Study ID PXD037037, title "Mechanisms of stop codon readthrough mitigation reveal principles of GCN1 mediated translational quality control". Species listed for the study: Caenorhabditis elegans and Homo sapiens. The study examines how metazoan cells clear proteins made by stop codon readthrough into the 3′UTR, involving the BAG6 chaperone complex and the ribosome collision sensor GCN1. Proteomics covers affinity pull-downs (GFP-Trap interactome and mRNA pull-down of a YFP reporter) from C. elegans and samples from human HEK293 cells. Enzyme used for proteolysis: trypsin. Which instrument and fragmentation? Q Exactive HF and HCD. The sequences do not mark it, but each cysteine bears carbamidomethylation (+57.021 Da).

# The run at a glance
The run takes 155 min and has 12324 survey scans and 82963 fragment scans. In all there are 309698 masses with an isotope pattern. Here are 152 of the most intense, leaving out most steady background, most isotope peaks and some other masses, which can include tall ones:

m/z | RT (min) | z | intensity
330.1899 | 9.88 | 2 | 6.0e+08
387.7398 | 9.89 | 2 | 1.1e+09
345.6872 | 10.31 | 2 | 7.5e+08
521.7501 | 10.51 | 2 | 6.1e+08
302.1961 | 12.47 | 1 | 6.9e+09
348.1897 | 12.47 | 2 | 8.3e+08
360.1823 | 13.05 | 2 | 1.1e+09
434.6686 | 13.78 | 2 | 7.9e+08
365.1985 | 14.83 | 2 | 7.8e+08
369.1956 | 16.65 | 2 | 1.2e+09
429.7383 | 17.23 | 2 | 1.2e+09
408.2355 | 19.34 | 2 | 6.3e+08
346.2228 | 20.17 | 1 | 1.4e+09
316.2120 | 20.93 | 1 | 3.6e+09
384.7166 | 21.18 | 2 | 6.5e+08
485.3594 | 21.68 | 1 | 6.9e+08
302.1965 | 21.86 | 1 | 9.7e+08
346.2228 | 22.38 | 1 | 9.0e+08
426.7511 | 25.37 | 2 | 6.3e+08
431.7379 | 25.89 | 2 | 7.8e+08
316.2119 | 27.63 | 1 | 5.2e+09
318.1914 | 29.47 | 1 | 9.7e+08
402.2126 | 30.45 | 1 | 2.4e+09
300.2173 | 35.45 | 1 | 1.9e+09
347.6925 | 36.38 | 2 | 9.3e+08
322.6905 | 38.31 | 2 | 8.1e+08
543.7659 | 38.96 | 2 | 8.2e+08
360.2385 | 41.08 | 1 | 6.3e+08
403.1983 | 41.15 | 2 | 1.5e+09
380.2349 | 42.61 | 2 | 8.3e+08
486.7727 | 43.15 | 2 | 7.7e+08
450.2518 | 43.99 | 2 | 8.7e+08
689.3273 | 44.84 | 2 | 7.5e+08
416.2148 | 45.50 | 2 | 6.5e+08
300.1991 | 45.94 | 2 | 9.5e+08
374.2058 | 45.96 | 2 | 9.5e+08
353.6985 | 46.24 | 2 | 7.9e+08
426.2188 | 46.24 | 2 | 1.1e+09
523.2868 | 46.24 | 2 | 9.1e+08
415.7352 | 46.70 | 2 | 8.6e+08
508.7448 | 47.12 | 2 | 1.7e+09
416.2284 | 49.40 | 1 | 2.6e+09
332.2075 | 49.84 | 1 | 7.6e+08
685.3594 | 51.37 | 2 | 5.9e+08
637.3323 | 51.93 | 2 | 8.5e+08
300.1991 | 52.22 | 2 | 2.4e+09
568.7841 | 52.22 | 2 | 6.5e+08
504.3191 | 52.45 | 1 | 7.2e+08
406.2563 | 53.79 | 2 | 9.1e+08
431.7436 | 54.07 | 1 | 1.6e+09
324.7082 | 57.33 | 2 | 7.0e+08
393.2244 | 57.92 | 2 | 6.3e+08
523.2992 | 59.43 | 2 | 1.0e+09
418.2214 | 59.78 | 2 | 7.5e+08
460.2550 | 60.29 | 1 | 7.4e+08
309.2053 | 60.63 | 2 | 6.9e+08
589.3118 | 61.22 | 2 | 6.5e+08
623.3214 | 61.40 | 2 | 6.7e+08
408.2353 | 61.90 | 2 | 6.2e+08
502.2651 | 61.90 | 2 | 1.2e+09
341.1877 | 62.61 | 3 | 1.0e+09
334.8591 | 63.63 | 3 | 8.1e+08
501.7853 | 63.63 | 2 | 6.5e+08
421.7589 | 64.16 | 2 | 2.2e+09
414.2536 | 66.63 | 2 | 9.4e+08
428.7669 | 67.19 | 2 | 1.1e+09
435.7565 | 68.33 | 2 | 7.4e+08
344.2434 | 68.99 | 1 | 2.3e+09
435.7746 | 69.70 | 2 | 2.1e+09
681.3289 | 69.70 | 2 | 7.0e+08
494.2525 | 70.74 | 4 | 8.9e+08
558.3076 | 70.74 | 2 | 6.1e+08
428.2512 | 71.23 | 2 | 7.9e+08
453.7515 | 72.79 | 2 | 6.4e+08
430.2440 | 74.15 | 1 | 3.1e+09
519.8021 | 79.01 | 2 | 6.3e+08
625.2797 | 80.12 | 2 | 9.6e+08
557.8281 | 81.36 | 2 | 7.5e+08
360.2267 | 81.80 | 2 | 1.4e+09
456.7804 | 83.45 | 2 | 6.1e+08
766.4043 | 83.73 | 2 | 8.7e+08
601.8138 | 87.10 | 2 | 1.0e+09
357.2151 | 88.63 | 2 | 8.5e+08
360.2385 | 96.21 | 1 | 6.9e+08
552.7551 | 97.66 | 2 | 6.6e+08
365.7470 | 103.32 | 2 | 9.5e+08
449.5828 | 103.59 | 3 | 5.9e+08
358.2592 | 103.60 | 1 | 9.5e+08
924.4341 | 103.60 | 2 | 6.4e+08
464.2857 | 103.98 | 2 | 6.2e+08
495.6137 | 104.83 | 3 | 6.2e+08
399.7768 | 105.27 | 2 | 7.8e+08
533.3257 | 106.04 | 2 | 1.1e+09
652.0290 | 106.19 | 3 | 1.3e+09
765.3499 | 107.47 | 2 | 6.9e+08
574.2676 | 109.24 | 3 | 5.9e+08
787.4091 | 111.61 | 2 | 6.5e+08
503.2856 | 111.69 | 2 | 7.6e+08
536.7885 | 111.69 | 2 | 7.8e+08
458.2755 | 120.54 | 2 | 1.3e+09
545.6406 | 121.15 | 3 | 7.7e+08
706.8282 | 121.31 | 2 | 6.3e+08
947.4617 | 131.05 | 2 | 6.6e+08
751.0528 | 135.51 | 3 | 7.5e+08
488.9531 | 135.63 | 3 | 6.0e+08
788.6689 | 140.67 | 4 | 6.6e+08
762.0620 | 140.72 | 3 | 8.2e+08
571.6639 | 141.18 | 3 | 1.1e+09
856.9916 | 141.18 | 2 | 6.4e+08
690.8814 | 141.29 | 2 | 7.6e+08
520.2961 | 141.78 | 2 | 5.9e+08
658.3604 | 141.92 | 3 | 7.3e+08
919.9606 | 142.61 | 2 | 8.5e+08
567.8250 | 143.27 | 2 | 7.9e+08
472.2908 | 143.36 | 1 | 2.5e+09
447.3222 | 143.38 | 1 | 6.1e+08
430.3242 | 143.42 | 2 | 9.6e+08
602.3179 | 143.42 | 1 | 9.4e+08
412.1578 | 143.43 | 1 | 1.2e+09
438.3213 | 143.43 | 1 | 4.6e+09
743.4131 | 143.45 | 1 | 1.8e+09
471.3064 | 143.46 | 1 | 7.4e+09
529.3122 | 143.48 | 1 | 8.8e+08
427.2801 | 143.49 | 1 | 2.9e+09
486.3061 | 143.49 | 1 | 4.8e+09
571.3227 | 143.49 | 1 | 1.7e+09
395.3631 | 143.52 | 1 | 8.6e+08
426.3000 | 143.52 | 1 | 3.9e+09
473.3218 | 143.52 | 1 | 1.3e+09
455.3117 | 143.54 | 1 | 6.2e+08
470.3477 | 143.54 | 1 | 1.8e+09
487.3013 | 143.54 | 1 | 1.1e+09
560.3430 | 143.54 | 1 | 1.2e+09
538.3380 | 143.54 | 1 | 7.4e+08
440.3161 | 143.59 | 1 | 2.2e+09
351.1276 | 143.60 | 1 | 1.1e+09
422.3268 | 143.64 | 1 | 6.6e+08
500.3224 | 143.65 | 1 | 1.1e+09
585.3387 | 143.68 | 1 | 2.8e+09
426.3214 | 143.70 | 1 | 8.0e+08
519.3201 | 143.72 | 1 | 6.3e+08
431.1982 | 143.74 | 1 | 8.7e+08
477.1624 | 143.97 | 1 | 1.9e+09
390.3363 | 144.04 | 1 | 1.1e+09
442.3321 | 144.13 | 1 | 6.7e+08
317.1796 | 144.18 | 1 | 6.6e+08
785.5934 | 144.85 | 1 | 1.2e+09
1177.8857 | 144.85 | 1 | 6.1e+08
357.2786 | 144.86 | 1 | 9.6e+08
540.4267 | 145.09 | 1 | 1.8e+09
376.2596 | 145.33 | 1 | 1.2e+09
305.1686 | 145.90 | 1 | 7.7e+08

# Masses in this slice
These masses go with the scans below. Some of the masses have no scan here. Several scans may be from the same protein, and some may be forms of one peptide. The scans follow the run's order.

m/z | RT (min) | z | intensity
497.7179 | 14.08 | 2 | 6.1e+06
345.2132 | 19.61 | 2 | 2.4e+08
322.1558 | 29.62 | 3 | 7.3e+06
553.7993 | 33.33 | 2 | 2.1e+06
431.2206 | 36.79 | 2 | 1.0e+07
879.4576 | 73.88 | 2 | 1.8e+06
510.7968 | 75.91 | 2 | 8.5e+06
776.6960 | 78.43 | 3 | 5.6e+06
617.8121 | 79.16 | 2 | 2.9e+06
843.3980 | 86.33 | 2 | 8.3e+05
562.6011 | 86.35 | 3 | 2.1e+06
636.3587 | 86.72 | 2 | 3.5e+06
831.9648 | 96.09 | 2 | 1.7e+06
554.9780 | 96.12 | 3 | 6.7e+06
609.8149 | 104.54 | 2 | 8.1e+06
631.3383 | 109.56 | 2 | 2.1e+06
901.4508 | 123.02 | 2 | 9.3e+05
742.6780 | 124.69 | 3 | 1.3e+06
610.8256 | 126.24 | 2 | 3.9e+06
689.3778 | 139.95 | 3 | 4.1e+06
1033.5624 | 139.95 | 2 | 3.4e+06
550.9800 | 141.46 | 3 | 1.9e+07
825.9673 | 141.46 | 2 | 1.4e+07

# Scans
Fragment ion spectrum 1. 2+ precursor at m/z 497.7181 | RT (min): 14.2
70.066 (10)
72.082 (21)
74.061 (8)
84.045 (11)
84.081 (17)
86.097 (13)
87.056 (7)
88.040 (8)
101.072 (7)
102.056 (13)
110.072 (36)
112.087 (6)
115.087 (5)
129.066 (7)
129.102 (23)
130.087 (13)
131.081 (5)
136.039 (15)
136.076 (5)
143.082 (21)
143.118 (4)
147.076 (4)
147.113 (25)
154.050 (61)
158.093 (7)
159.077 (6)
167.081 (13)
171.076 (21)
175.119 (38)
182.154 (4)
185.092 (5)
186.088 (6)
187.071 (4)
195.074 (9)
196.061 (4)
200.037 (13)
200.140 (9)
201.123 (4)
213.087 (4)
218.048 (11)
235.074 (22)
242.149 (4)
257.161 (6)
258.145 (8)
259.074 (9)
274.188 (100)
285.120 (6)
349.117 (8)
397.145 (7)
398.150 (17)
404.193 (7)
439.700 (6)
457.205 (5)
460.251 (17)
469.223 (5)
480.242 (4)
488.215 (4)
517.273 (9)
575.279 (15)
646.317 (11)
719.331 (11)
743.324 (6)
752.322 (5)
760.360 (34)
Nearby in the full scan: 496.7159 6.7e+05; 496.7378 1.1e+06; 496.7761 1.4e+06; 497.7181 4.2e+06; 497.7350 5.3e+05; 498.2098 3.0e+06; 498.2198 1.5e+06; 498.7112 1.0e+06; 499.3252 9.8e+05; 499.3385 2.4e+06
Identified fragments:
72.082,Imm-V
87.056,Imm-N
88.040,Imm-D
112.087,Imm-R-NH3
158.093,y_1-NH3
171.076,b_2-CH4SO
175.119,y_1
235.074,b_2
257.161,y_2-NH3
274.188,y_2
285.120,b_3-CH4SO
349.117,b_3
460.251,y_4
575.279,y_5
646.317,y_6
760.360,y_7
ID: SM[Oxidation]NADADVR
Est. probability: 0.99
Alternatives: n/a

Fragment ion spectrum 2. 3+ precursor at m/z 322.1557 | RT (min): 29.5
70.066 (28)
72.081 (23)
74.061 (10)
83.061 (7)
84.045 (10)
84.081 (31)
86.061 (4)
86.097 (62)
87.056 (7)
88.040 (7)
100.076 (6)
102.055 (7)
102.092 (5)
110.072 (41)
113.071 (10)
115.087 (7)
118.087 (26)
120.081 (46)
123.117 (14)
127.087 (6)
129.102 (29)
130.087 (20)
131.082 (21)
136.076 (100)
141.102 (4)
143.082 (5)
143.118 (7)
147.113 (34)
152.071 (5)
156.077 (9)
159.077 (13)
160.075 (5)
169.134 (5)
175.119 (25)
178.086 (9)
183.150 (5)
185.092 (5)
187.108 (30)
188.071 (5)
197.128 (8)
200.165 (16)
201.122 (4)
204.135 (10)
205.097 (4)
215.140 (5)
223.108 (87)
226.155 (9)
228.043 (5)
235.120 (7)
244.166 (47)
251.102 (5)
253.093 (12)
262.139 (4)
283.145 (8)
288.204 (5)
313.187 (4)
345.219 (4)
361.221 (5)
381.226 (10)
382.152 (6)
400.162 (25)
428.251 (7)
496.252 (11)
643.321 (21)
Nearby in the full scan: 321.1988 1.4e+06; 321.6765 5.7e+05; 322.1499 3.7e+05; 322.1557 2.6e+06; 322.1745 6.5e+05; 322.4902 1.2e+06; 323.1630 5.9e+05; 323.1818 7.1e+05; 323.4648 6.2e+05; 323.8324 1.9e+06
Identified fragments:
70.066,Imm-P
74.061,y_1^2
84.081,Imm-K-NH3
88.040,Imm-D
110.072,Imm-H
120.081,Imm-F
129.102,y_1-H2O
130.087,y_1-NH3
131.082,a_2
136.076,Imm-Y
147.113,y_1
159.077,b_2
226.155,y_2-H2O
244.166,y_2
381.226,y_3
400.162,int(FDH)
496.252,y_4
643.321,y_5
ID: ASYFDHPK
Est. probability: 0.99
Alternatives: n/a

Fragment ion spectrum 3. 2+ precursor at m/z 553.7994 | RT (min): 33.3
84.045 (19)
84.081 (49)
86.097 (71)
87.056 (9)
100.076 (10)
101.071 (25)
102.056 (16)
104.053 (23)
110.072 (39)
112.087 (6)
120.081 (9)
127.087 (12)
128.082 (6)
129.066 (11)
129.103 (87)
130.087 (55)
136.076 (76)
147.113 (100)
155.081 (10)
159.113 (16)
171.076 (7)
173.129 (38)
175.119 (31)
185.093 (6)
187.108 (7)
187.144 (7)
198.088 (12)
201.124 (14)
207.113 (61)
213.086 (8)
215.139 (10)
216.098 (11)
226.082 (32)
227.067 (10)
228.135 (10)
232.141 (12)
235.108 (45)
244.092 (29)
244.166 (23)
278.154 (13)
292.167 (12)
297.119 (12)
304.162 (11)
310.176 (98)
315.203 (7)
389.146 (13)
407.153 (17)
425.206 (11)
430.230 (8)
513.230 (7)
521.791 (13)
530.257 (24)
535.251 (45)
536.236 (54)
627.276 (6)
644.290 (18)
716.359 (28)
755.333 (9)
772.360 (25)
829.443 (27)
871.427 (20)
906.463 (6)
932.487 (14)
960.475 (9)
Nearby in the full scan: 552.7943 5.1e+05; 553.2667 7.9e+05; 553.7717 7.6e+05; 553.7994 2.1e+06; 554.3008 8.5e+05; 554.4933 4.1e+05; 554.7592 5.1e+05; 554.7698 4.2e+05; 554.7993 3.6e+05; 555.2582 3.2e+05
Identified fragments:
84.045,Imm-E-H2O
84.081,Imm-K-NH3
86.097,Imm-L/I
102.056,Imm-E
104.053,Imm-M
112.087,Imm-R-NH3
129.103,y_1-H2O
130.087,y_1-NH3
147.113,y_1
173.129,a_2
201.124,b_2
278.154,y_2
716.359,b_6
829.443,b_7
932.487,a_8
960.475,b_8
ID: TVTREELMK
Est. probability: 0.60
Alternatives: n/a

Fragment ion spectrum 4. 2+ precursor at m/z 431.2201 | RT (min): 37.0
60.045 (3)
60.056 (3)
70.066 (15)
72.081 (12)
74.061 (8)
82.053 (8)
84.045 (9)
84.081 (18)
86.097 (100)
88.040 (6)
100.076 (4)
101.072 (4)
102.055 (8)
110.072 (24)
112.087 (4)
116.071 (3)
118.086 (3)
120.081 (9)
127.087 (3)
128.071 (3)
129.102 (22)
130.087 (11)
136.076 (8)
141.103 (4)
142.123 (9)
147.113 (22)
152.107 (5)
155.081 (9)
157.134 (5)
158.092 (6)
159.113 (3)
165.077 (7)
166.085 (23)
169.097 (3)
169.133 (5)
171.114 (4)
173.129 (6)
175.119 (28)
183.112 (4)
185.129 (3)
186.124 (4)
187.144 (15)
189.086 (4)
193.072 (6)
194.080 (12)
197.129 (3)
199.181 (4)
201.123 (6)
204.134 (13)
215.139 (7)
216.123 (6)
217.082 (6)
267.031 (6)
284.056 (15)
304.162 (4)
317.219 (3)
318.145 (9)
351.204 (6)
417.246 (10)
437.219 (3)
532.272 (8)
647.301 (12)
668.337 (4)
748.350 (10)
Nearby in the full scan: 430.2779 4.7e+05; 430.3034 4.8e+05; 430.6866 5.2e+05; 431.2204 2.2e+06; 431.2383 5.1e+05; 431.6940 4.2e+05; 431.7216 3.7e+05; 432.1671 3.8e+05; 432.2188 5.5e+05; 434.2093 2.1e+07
Identified fragments:
74.061,Imm-T
84.045,Imm-E-H2O
86.097,Imm-L/I
88.040,Imm-D
102.055,Imm-E
112.087,Imm-R-NH3
158.092,y_1-NH3
175.119,y_1
187.144,a_2
197.129,b_2-H2O
215.139,b_2
304.162,y_2
417.246,y_3
532.272,y_4
647.301,y_5
748.350,y_6
ID: LTDDLER
Est. probability: 0.45
Alternatives: ITDDLER (confidence 0.45)
I/L variants: identical fragment masses.

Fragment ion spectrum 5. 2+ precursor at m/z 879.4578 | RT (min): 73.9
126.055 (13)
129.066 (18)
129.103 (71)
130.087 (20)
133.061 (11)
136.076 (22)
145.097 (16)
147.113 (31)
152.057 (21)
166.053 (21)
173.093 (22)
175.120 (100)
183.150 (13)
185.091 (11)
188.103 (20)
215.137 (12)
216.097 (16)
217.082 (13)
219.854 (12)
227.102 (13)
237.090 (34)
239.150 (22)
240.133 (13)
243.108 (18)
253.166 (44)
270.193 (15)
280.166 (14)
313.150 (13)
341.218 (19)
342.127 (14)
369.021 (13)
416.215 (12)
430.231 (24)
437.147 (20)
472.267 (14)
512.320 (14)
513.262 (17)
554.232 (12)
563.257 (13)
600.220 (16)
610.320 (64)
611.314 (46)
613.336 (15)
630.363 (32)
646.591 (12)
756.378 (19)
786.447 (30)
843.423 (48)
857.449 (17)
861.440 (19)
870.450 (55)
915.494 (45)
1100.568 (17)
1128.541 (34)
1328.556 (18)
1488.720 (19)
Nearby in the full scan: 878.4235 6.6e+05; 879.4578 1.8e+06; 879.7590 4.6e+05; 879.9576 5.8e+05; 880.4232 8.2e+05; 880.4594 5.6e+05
Identified fragments:
175.120,y_1
253.166,b_2-NH3
270.193,b_2
512.320,b_4
613.336,y_6-NH3
630.363,y_6
786.447,y_8
843.423,b_7
870.450,parent-H2O^2
915.494,y_9
1488.720,y_14
ID: IRLESEDEGVPSTAVR
Est. probability: 0.90
Alternatives: n/a

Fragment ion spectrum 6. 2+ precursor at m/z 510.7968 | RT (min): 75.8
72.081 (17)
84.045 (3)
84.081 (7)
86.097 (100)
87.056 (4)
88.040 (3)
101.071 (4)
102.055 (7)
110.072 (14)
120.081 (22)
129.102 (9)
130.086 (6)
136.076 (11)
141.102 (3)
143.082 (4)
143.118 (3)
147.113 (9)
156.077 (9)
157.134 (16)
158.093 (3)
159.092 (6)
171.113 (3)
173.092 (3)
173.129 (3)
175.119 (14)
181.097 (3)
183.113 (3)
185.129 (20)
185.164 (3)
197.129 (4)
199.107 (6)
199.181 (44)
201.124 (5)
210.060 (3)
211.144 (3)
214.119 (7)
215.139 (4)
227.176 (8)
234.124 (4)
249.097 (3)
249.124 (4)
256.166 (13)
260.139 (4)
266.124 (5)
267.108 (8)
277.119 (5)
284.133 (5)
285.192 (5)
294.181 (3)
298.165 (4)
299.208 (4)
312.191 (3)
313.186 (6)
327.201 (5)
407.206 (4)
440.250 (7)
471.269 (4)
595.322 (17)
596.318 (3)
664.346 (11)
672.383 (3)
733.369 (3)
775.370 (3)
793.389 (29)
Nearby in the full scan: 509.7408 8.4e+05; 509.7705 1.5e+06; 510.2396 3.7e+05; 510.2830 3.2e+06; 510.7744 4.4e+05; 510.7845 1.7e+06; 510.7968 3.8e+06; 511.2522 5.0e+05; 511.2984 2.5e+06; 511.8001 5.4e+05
Identified fragments:
72.081,Imm-V
84.045,Imm-Q-NH3
86.097,Imm-L/I
101.071,Imm-Q
110.072,Imm-H
143.082,int(AA)
143.118,int(AV-CO)
156.077,y_1
157.134,a_2
171.113,int(AV)
181.097,int(PT-H2O)
185.129,b_2
197.129,int(VP)
199.107,int(PT)
214.119,int(AAA)
215.139,int(TI)
256.166,b_3
266.124,y_2-H2O
267.108,y_2-NH3
284.133,y_2
294.181,int(PTI-H2O)
298.165,y_5^2
299.208,a_4
312.191,int(PTI)
313.186,int(AAAV)
327.201,b_4
440.250,int(PTIQ)
595.322,y_5
ID: IAAAVPTIQH
Est. probability: 0.99
Alternatives: n/a

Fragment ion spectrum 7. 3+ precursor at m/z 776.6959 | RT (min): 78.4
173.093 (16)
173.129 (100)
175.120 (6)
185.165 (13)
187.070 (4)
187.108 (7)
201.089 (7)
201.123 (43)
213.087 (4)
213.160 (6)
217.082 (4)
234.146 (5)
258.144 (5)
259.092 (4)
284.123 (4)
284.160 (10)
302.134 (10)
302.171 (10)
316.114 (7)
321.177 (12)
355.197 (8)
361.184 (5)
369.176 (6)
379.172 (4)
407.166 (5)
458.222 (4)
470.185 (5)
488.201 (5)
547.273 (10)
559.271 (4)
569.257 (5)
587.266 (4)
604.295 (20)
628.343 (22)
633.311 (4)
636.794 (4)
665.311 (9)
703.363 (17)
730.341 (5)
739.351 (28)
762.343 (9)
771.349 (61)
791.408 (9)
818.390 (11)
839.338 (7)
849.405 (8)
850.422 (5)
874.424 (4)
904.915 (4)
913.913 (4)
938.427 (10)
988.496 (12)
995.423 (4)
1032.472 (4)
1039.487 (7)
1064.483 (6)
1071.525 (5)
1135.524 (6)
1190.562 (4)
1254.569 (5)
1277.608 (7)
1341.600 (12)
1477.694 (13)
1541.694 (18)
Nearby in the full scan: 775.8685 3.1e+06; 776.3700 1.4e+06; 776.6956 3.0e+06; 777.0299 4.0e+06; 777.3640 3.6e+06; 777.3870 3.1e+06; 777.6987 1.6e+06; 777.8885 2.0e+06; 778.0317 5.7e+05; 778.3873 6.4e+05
Identified fragments:
173.093,int(TA)
173.129,a_2
187.070,int(EG)
201.089,int(AE)
201.123,b_2
213.087,int(PD)
217.082,int(ES)
234.146,y_2
259.092,int(EE)
284.123,int(GPE)
284.160,b_3-H2O
302.134,int(TAE)
302.171,b_3
316.114,int(EEG)
321.177,y_3
355.197,b_4-H2O
369.176,int(GVPD)
407.166,int(PDGH)
547.273,y_5
587.266,y_6-NH3
604.295,y_6
633.311,y_13-CH4SO^2
636.794,y_12^2
665.311,y_13^2
703.363,y_7
739.351,y_15-CH4SO^2
762.343,y_15-H2O^2
771.349,y_15^2
818.390,y_8
904.915,y_18-H2O^2
913.913,y_18^2
988.496,y_10
1064.483,y_21^2
1135.524,y_11
1254.569,y_12-H2O
1477.694,y_15-CH4SO
1541.694,y_15
ID: TVTAEEGVPDGHM[Oxidation]GLDVGPESSK
Est. probability: 0.99
Alternatives: n/a

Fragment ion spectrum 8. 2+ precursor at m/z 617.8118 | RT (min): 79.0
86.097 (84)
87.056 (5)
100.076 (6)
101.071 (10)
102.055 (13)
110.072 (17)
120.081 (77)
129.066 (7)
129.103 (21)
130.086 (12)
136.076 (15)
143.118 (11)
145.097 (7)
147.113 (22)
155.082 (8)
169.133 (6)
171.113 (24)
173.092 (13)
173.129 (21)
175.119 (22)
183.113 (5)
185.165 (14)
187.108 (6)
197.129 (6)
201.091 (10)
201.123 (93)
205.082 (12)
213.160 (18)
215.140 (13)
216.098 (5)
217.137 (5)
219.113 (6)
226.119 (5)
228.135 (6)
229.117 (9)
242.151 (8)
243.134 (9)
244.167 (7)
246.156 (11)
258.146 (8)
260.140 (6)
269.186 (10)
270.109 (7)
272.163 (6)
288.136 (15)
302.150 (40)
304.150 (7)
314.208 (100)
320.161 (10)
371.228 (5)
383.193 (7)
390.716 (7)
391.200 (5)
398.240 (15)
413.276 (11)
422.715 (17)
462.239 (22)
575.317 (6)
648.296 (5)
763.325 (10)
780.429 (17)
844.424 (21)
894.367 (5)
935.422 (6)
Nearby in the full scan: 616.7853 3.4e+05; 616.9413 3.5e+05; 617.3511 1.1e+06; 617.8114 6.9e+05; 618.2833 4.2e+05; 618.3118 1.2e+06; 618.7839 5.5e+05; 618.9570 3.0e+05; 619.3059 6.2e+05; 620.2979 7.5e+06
Identified fragments:
86.097,Imm-L/I
120.081,Imm-F
129.103,y_1-H2O
130.086,y_1-NH3
145.097,a_2
147.113,y_1
155.082,b_2-H2O
173.092,b_2
226.119,int(APG)
270.109,int(PGD)
302.150,b_3-H2O
320.161,b_3
383.193,int(PGDL)
390.716,y_8-CH4SO^2
391.200,b_4
398.240,y_4-CH4SO
422.715,y_8^2
462.239,y_4
575.317,y_5
780.429,y_8-CH4SO
844.424,y_8
ID: ATFAPGDLPAM[Oxidation]K
Est. probability: 0.99
Alternatives: n/a

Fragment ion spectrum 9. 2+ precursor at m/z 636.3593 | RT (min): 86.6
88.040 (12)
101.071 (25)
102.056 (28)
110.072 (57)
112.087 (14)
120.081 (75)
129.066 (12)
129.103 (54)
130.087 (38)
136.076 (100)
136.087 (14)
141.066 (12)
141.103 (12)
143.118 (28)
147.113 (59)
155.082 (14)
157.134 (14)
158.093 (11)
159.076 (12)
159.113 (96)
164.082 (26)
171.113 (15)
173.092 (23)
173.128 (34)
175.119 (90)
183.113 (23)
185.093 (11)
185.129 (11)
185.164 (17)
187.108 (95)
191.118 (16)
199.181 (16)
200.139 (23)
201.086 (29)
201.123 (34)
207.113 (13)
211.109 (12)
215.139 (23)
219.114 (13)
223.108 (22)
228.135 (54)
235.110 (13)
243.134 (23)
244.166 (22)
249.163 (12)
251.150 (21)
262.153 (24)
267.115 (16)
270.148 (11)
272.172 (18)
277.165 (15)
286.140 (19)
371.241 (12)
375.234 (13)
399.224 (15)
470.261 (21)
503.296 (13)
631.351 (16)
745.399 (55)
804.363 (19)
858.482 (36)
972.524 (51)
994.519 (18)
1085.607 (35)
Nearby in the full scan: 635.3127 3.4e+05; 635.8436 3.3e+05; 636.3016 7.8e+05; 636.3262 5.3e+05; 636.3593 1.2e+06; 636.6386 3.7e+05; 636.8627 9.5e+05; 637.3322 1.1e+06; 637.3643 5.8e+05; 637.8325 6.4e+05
Identified fragments:
101.071,Imm-Q
112.087,Imm-R-NH3
158.093,y_1-NH3
159.113,a_2
175.119,y_1
187.108,b_2
262.153,y_2
375.234,y_3
503.296,y_4
631.351,y_5
745.399,y_6
858.482,y_7
972.524,y_8
1085.607,y_9
ID: SVLNLNQQISR
Est. probability: 0.99
Alternatives: n/a

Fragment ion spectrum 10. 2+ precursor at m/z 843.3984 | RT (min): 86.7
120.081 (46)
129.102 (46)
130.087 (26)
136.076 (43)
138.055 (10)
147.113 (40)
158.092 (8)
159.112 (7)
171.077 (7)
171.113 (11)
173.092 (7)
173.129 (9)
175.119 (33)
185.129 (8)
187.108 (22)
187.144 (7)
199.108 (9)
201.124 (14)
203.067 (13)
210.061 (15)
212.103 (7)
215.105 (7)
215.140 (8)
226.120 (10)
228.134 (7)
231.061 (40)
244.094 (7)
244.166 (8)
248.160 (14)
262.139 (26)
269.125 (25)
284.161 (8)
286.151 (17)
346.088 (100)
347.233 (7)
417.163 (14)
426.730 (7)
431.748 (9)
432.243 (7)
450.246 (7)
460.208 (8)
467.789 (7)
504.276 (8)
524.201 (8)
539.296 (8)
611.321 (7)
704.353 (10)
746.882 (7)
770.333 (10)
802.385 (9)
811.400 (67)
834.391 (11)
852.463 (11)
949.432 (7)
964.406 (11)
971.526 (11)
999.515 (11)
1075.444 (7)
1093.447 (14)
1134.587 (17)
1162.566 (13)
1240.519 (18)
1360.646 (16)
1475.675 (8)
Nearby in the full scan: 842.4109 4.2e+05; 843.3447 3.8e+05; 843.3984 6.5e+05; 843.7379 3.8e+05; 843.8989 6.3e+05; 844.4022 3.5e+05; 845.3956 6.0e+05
Identified fragments:
120.081,Imm-F
129.102,y_1-H2O
130.087,y_1-NH3
136.076,Imm-Y
147.113,y_1
262.139,y_2
269.125,b_2-NH3
286.151,b_2
426.730,b_7^2
524.201,y_4
611.321,b_5
770.333,b_12^2
811.400,parent-CH4SO^2
834.391,parent-H2O^2
852.463,b_7
971.526,a_8
999.515,b_8
1134.587,a_9
1162.566,b_9
1360.646,b_11-CH4SO
1475.675,b_12-CH4SO
ID: ERPEVIQFYM[Oxidation]DDK
Est. probability: 0.99
Alternatives: n/a

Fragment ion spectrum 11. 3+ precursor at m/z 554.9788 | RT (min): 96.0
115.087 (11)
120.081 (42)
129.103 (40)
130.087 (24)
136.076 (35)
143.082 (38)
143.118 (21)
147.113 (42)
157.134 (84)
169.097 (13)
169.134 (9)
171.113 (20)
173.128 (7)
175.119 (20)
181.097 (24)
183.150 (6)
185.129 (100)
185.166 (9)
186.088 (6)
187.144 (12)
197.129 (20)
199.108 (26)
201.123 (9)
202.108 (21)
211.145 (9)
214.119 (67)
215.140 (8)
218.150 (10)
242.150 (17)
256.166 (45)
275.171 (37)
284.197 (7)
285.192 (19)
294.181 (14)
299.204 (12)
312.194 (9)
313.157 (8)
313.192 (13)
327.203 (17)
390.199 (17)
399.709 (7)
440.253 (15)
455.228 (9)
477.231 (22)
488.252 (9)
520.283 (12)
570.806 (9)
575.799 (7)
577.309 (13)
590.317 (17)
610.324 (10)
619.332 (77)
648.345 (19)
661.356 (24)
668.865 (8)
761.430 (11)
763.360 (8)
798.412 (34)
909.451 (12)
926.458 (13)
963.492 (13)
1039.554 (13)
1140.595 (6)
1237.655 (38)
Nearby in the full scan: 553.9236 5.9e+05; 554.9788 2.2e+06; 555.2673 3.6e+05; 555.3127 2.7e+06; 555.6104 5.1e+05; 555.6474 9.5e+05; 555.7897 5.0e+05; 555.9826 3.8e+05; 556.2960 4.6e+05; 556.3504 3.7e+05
Compared with scan 6, this peptide measures about 642.34 Da heavier. Recurring here: that scan's b_2, b_3 and b_4. Moved by the same mass, divided by the ion's charge: that scan's y_1 to 798.412 (y_8 here), y_5 to 1237.655 (y_12 here), y_5^2 to 619.332 (y_12^2 here).
Identified fragments:
115.087,int(AA-CO)
129.103,y_1-H2O
130.087,y_1-NH3
143.082,int(AA)
143.118,int(AV-CO)
147.113,y_1
157.134,a_2
169.134,int(VP-CO)
171.113,int(AV)
181.097,int(PT-H2O)
185.129,b_2
187.144,int(TI-CO)
197.129,int(VP)
199.108,int(PT)
201.123,y_2-NH3
214.119,int(AAA)
215.140,int(TI)
218.150,y_2
242.150,int(IQ)
256.166,b_3
275.171,y_3
294.181,int(PTI-H2O)
312.194,int(PTI)
327.203,b_4
390.199,y_4
399.709,y_8^2
440.253,int(PTIQ)
455.228,y_9-NH3^2
477.231,y_5
520.283,y_10^2
570.806,y_11^2
577.309,int(PTIQH)
590.317,y_6
610.324,y_12-H2O^2
619.332,y_12^2
648.345,int(PTIQHA)
661.356,y_7
668.865,y_13^2
798.412,y_8
909.451,y_9-NH3
1039.554,y_10
1140.595,y_11
1237.655,y_12
ID: IAAAVPTIQHALSN[Deamidated]GAK
Est. probability: 0.99
Alternatives: n/a

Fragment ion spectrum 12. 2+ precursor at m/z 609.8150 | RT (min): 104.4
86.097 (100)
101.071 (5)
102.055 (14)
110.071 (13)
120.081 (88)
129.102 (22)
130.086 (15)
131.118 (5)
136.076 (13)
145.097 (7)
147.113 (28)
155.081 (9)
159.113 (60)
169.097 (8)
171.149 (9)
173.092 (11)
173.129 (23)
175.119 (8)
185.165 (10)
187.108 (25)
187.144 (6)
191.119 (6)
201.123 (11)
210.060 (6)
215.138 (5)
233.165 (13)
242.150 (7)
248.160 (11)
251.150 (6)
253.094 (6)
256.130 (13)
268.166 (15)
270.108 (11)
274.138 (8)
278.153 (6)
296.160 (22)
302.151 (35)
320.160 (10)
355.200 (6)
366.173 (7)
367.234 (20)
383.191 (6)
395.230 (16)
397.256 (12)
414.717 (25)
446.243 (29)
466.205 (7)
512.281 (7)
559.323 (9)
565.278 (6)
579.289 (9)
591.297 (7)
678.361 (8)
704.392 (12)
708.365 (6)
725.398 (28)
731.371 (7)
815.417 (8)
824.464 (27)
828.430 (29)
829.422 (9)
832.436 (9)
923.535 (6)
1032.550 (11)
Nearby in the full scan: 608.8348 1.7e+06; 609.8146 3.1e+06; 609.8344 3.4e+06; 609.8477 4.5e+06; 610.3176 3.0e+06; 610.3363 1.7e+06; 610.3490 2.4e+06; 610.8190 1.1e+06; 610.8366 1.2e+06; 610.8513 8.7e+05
Against scan 8, this peptide measures about 15.99 Da lighter. Recurring here: that scan's b_2, b_3 and y_1. Moved by the same mass, divided by the ion's charge: that scan's y_4 to 446.243, y_5 to 559.323, y_8 to 828.430, y_8^2 to 414.717.
Identified fragments:
86.097,Imm-L/I
120.081,Imm-F
129.102,y_1-H2O
130.086,y_1-NH3
145.097,a_2
147.113,y_1
155.081,b_2-H2O
169.097,int(AP)
173.092,b_2
270.108,int(PGD)
278.153,y_2
302.151,b_3-H2O
320.160,b_3
383.191,int(PGDL)
414.717,y_8^2
446.243,y_4
559.323,y_5
731.371,y_7
828.430,y_8
ID: ATFAPGDLPAMK
Est. probability: 0.99
Alternatives: n/a
Further peaks fit a co-eluting peptide: SVSIQLDDITK, charge 2, m/z 609.83; its peaks: b_2 187.108, y_2 248.160, b_3 274.138, y_5 591.297, y_7 832.436, y_9 1032.550

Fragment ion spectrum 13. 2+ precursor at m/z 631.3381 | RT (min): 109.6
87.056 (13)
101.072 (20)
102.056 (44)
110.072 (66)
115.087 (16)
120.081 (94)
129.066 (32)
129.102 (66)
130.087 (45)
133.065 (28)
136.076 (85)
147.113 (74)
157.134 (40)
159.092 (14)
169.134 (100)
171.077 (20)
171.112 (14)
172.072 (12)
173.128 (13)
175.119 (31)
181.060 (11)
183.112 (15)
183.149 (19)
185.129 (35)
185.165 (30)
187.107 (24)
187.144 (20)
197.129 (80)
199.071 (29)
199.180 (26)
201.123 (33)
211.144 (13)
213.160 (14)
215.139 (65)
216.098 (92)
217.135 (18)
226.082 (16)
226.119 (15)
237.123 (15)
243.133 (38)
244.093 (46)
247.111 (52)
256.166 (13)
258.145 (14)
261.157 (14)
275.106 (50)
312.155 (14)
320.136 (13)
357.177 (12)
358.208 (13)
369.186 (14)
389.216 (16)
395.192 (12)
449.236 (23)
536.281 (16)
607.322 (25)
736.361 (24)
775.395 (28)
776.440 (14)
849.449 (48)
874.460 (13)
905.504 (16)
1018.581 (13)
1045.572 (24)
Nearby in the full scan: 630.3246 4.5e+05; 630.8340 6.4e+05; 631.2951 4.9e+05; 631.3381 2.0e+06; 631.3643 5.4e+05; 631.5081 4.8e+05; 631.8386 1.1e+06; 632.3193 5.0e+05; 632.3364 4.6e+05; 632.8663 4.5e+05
Identified fragments:
87.056,a_1
101.072,Imm-Q
102.056,Imm-E
129.102,y_1-H2O
130.087,y_1-NH3
147.113,y_1
216.098,a_2
226.082,b_2-H2O
244.093,b_2
258.145,y_2-NH3
357.177,b_3
449.236,y_4
1018.581,y_9
ID: NELETLLSSQK
Est. probability: 0.99
Alternatives: n/a

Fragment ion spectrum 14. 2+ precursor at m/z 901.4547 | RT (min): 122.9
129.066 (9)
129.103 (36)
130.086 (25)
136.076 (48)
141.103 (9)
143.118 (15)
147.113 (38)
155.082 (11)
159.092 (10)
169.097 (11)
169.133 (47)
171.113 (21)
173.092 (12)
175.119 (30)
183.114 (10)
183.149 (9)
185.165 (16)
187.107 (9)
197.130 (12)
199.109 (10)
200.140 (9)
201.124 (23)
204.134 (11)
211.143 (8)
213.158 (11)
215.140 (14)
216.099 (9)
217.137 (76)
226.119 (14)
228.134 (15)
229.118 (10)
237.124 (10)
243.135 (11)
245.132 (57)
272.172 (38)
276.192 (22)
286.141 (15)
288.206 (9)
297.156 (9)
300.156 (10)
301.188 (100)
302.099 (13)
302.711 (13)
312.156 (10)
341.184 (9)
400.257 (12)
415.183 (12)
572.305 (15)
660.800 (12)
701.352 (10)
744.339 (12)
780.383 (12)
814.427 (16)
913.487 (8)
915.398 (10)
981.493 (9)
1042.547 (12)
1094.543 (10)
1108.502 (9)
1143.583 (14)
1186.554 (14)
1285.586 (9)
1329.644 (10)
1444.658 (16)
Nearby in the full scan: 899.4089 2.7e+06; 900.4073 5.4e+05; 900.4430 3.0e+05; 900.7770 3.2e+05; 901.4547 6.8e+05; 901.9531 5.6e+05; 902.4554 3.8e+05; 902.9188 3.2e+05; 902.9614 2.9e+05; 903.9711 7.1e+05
Identified fragments:
129.103,y_1-H2O
130.086,y_1-NH3
147.113,y_1
187.107,y_2-NH3
204.134,y_2
217.137,a_2
245.132,b_2
286.141,int(IDG)
300.156,int(LEG)
301.188,y_3
302.099,int(DGE)
312.156,int(DVP)
400.257,y_4
415.183,int(IDGE)
572.305,y_6
701.352,y_7
814.427,y_8
913.487,y_9
1042.547,y_10
1143.583,y_11
1329.644,y_13
1444.658,y_14
ID: IMIDGETEVLEGDVPGK
Est. probability: 0.99
Alternatives: n/a

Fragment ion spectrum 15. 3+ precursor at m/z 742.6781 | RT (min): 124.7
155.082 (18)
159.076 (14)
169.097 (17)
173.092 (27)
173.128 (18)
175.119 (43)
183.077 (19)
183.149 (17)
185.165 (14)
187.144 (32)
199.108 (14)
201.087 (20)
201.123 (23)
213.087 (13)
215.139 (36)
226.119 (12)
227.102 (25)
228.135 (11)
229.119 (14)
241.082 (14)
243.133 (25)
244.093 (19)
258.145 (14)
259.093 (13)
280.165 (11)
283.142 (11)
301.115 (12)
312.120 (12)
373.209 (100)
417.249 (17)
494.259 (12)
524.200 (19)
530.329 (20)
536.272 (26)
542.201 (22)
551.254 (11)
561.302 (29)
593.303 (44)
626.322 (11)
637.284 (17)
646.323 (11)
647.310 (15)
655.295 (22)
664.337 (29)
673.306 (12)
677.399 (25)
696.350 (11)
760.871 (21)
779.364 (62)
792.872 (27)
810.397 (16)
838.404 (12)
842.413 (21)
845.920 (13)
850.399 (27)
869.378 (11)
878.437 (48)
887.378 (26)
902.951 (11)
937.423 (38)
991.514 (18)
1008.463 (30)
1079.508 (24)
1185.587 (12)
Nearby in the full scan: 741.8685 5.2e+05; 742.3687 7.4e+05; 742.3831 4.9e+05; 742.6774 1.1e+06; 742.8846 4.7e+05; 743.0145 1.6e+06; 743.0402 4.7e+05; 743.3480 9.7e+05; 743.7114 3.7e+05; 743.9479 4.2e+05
Identified fragments:
173.092,a_2
183.077,b_2-H2O
201.087,b_2
258.145,y_2-H2O
312.120,b_3-H2O
373.209,y_3
536.272,y_4
542.201,b_5-H2O
646.323,y_5-H2O
647.310,y_5-NH3
655.295,b_6-H2O
664.337,y_5
673.306,b_6
779.364,y_6
850.399,y_7
887.378,b_8-H2O
937.423,y_8
1008.463,y_9
1079.508,y_10
ID: EAEETLMTLEAASADQYPEK
Est. probability: 0.99
Alternatives: n/a

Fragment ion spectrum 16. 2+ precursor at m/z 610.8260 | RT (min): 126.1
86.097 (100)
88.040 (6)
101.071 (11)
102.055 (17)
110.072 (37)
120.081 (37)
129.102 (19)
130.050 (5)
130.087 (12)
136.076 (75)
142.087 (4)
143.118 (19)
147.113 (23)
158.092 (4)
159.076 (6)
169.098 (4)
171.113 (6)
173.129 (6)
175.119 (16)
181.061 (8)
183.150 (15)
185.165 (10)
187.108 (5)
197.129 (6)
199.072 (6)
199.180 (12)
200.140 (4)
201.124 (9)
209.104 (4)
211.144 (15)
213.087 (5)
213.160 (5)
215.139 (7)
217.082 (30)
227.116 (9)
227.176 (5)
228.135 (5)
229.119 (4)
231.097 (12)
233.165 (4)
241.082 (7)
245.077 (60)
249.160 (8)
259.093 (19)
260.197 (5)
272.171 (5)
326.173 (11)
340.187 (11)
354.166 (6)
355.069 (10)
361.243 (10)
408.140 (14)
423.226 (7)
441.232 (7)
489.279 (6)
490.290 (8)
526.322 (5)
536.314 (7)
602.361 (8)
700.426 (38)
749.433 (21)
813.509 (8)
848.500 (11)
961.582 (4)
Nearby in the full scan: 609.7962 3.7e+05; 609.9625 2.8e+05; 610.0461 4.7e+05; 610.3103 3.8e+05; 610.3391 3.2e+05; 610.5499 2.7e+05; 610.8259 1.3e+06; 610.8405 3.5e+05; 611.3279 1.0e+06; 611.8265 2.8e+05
Identified fragments:
86.097,Imm-L/I
88.040,a_1
102.055,Imm-E
129.102,y_1-H2O
130.087,y_1-NH3
136.076,Imm-Y
147.113,y_1
183.150,int(LP-CO)
197.129,int(TL-H2O)
211.144,int(LP)
213.087,int(ET-H2O)
215.139,int(TL)
217.082,a_2
231.097,int(ET)
245.077,b_2
260.197,y_2
340.187,int(PLE)
361.243,y_3
408.140,b_3
441.232,int(PLET)
490.290,y_4
700.426,y_6
813.509,y_7
ID: DEYLPLETLK
Est. probability: 0.99
Alternatives: n/a

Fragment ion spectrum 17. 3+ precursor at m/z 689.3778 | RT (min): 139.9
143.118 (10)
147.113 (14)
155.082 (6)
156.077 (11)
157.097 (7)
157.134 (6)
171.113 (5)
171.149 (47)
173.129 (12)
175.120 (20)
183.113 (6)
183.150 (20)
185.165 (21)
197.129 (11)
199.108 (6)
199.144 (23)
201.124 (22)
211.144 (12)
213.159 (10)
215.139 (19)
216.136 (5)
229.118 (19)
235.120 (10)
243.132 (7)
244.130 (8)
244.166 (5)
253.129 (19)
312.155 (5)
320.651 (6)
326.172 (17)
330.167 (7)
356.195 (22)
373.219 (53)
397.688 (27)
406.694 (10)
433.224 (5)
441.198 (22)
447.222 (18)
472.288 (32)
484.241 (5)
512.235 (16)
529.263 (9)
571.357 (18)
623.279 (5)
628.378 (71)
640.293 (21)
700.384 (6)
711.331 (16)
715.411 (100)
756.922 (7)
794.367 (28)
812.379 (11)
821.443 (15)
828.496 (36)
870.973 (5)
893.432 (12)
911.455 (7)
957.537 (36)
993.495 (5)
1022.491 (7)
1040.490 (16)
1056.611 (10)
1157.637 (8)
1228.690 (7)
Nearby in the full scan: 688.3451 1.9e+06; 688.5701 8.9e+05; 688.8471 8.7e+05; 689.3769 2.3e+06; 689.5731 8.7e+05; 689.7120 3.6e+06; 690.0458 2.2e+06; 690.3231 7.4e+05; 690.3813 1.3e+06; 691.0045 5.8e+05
Identified fragments:
157.097,int(GV)
171.113,int(PT-CO)
171.149,a_2
173.129,int(TV-CO)
175.120,y_1
183.113,int(TV-H2O)
183.150,int(PL-CO)
197.129,int(VP)
199.108,int(PT)
199.144,b_2
201.124,int(TV)
211.144,int(PL)
215.139,int(EI-CO)
229.118,int(LD)
243.132,int(EI)
244.130,int(SGV)
312.155,int(TVE-H2O)
326.172,int(PLD)
330.167,int(TVE)
356.195,y_3-NH3
373.219,y_3
441.198,int(PLDD)
472.288,y_4
512.235,int(PLDDA)
571.357,y_5
628.378,y_6
640.293,int(PLDDAQ)
715.411,y_7
828.496,y_8
957.537,y_9
993.495,b_10-NH3
1056.611,y_10
1228.690,y_12
ID: VVPLDDAQATVEISGVVPTR
Est. probability: 0.99
Alternatives: n/a

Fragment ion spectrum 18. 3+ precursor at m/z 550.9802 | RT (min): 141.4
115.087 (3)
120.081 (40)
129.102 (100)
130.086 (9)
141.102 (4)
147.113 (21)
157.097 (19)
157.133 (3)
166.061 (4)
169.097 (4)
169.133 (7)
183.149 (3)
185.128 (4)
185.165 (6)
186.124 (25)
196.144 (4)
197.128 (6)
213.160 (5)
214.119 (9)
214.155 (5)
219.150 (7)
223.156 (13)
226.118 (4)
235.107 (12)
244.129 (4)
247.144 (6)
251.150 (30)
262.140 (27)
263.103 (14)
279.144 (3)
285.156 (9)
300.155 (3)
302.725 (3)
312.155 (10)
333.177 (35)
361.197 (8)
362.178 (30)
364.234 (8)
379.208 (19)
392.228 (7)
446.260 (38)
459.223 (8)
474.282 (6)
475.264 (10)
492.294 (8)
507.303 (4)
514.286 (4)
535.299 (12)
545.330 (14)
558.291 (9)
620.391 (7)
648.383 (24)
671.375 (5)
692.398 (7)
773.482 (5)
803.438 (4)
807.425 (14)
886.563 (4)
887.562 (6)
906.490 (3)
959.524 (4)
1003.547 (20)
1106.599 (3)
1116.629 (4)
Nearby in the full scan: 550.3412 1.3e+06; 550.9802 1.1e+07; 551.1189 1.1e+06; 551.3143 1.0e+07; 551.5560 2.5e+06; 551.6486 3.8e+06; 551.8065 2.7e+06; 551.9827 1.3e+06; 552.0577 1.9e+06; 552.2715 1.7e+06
Identified fragments:
120.081,Imm-F
129.102,a_2
130.086,y_1-NH3
147.113,y_1
157.097,b_2
157.133,int(IA-CO)
169.133,int(PV-CO)
185.128,int(IA)
185.165,int(VI-CO)
197.128,int(PV)
213.160,int(VI)
219.150,int(FV-CO)
223.156,int(IH-CO)
235.107,int(DF-CO)
244.129,y_2-H2O
247.144,int(FV)
251.150,int(IH)
262.140,y_2
263.103,int(DF)
285.156,b_3
300.155,int(IAD)
312.155,int(PVD)
333.177,y_3
364.234,int(IHL)
379.208,int(QIH)
446.260,y_4
459.223,int(PVDF)
492.294,int(QIHL)
507.303,a_5
535.299,b_5
545.330,y_5
558.291,int(PVDFV)
620.391,a_6
648.383,b_6
671.375,int(PVDFVI)
692.398,y_6
807.425,y_7
906.490,y_8
959.524,b_9
1003.547,y_9
1106.599,b_10
1116.629,y_10
ID: GVQIHLPVDFVIADK
Est. probability: 0.99
Alternatives: n/a

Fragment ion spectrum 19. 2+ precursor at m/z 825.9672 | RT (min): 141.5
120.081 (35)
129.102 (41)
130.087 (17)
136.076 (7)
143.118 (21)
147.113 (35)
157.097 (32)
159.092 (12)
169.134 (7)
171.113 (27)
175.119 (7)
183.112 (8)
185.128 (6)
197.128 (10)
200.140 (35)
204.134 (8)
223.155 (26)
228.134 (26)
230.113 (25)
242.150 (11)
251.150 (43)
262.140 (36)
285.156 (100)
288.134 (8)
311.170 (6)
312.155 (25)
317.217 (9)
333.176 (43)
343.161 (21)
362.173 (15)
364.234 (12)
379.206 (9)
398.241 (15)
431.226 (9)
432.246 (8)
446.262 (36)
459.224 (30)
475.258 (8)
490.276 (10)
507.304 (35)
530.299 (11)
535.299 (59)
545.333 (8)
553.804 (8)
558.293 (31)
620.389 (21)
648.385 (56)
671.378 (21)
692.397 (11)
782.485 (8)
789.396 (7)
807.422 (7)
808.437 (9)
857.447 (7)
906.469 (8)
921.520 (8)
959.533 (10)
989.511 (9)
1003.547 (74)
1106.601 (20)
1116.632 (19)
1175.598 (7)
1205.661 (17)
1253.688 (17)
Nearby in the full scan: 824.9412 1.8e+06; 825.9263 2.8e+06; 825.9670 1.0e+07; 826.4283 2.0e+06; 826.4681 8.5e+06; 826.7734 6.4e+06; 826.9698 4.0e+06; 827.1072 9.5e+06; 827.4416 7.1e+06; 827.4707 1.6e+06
Same neutral mass as scan 18, at another charge and at about the same time. Recurring here: that scan's y_2, y_3, y_4, y_5, y_6, y_7, y_9 and y_10.
Identified fragments:
120.081,Imm-F
129.102,a_2
130.087,y_1-NH3
147.113,y_1
157.097,b_2
169.134,int(PV-CO)
185.128,int(IA)
197.128,int(PV)
200.140,int(VQ-CO)
223.155,int(IH-CO)
228.134,int(VQ)
251.150,int(IH)
262.140,y_2
285.156,b_3
312.155,int(PVD)
333.176,y_3
362.173,int(VDF)
364.234,int(IHL)
379.206,int(QIH)
398.241,b_4
446.262,y_4
459.224,int(PVDF)
475.258,int(DFVI)
507.304,a_5
535.299,b_5
545.333,y_5
553.804,b_10^2
558.293,int(PVDFV)
620.389,a_6
648.385,b_6
671.378,int(PVDFVI)
692.397,y_6
807.422,y_7
959.533,b_9
1003.547,y_9
1106.601,b_10
1116.632,y_10
1205.661,b_11
1253.688,y_11
ID: GVQIHLPVDFVIADK
Est. probability: 0.99
Alternatives: n/a
Further peaks fit a co-eluting peptide: AVASFWTVEEVDLGK, charge 2, m/z 825.92; its peaks: b_2 171.113, y_2 204.134, b_3 242.150, y_3 317.217, y_4 432.246, y_7 789.396, y_9 989.511, y_10 1175.598

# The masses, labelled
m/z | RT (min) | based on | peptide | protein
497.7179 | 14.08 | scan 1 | SM[Oxidation]NADADVR | epi-1
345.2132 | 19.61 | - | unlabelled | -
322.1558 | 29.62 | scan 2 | ASYFDHPK | epi-1
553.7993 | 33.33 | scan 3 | TVTREELMK (uncertain) | epi-1, if the peptide is right
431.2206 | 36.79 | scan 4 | LTDDLER (I or L uncertain) | epi-1
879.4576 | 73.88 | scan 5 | IRLESEDEGVPSTAVR | cdk-1
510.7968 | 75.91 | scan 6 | IAAAVPTIQH | pgk-1
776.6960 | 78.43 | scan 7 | TVTAEEGVPDGHM[Oxidation]GLDVGPESSK | pgk-1
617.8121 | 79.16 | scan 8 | ATFAPGDLPAM[Oxidation]K | epi-1
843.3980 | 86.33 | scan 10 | ERPEVIQFYM[Oxidation]DDK | epi-1
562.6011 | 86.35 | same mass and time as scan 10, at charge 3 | ERPEVIQFYM[Oxidation]DDK | epi-1
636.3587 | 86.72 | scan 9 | SVLNLNQQISR | epi-1
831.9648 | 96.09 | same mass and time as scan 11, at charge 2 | IAAAVPTIQHALSN[Deamidated]GAK | pgk-1
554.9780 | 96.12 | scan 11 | IAAAVPTIQHALSN[Deamidated]GAK | pgk-1
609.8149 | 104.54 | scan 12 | ATFAPGDLPAMK | epi-1
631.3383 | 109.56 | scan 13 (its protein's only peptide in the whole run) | NELETLLSSQK | tRNA-dihydrouridine(47) synthase [NAD(P)(+)] (Q9TYN2) (rests on one peptide)
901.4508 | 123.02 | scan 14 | IMIDGETEVLEGDVPGK | epi-1
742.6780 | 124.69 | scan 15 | EAEETLMTLEAASADQYPEK | epi-1
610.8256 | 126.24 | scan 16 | DEYLPLETLK | cdk-1
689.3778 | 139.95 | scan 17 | VVPLDDAQATVEISGVVPTR | epi-1
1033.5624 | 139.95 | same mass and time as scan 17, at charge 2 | VVPLDDAQATVEISGVVPTR | epi-1
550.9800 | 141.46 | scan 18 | GVQIHLPVDFVIADK | pgk-1
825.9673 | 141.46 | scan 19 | GVQIHLPVDFVIADK | pgk-1

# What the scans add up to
- Scans 1, 2, 4, 8, 9, 10, 12, 14, 15 and 17: 9 peptides of Laminin-like protein epi-1 (epi-1, Q21313). These scans cover residues 944-955, 1241-1260, 1321-1333, 1692-1700, 1761-1768, 2280-2299, 2378-2384, 2823-2833 and 2993-3009 of its 3672 residues. Scan 3 may belong here too.
- Scans 5 and 16: 2 peptides of Cyclin-dependent kinase 1 (cdk-1, P34556). These scans cover residues 53-68 and 115-124 of its 332 residues.
- Scans 6, 7, 11, 18 and 19: 4 peptides of Probable phosphoglycerate kinase (pgk-1, P91427). These scans cover residues 40-56, 276-290 and 299-321 of its 417 residues.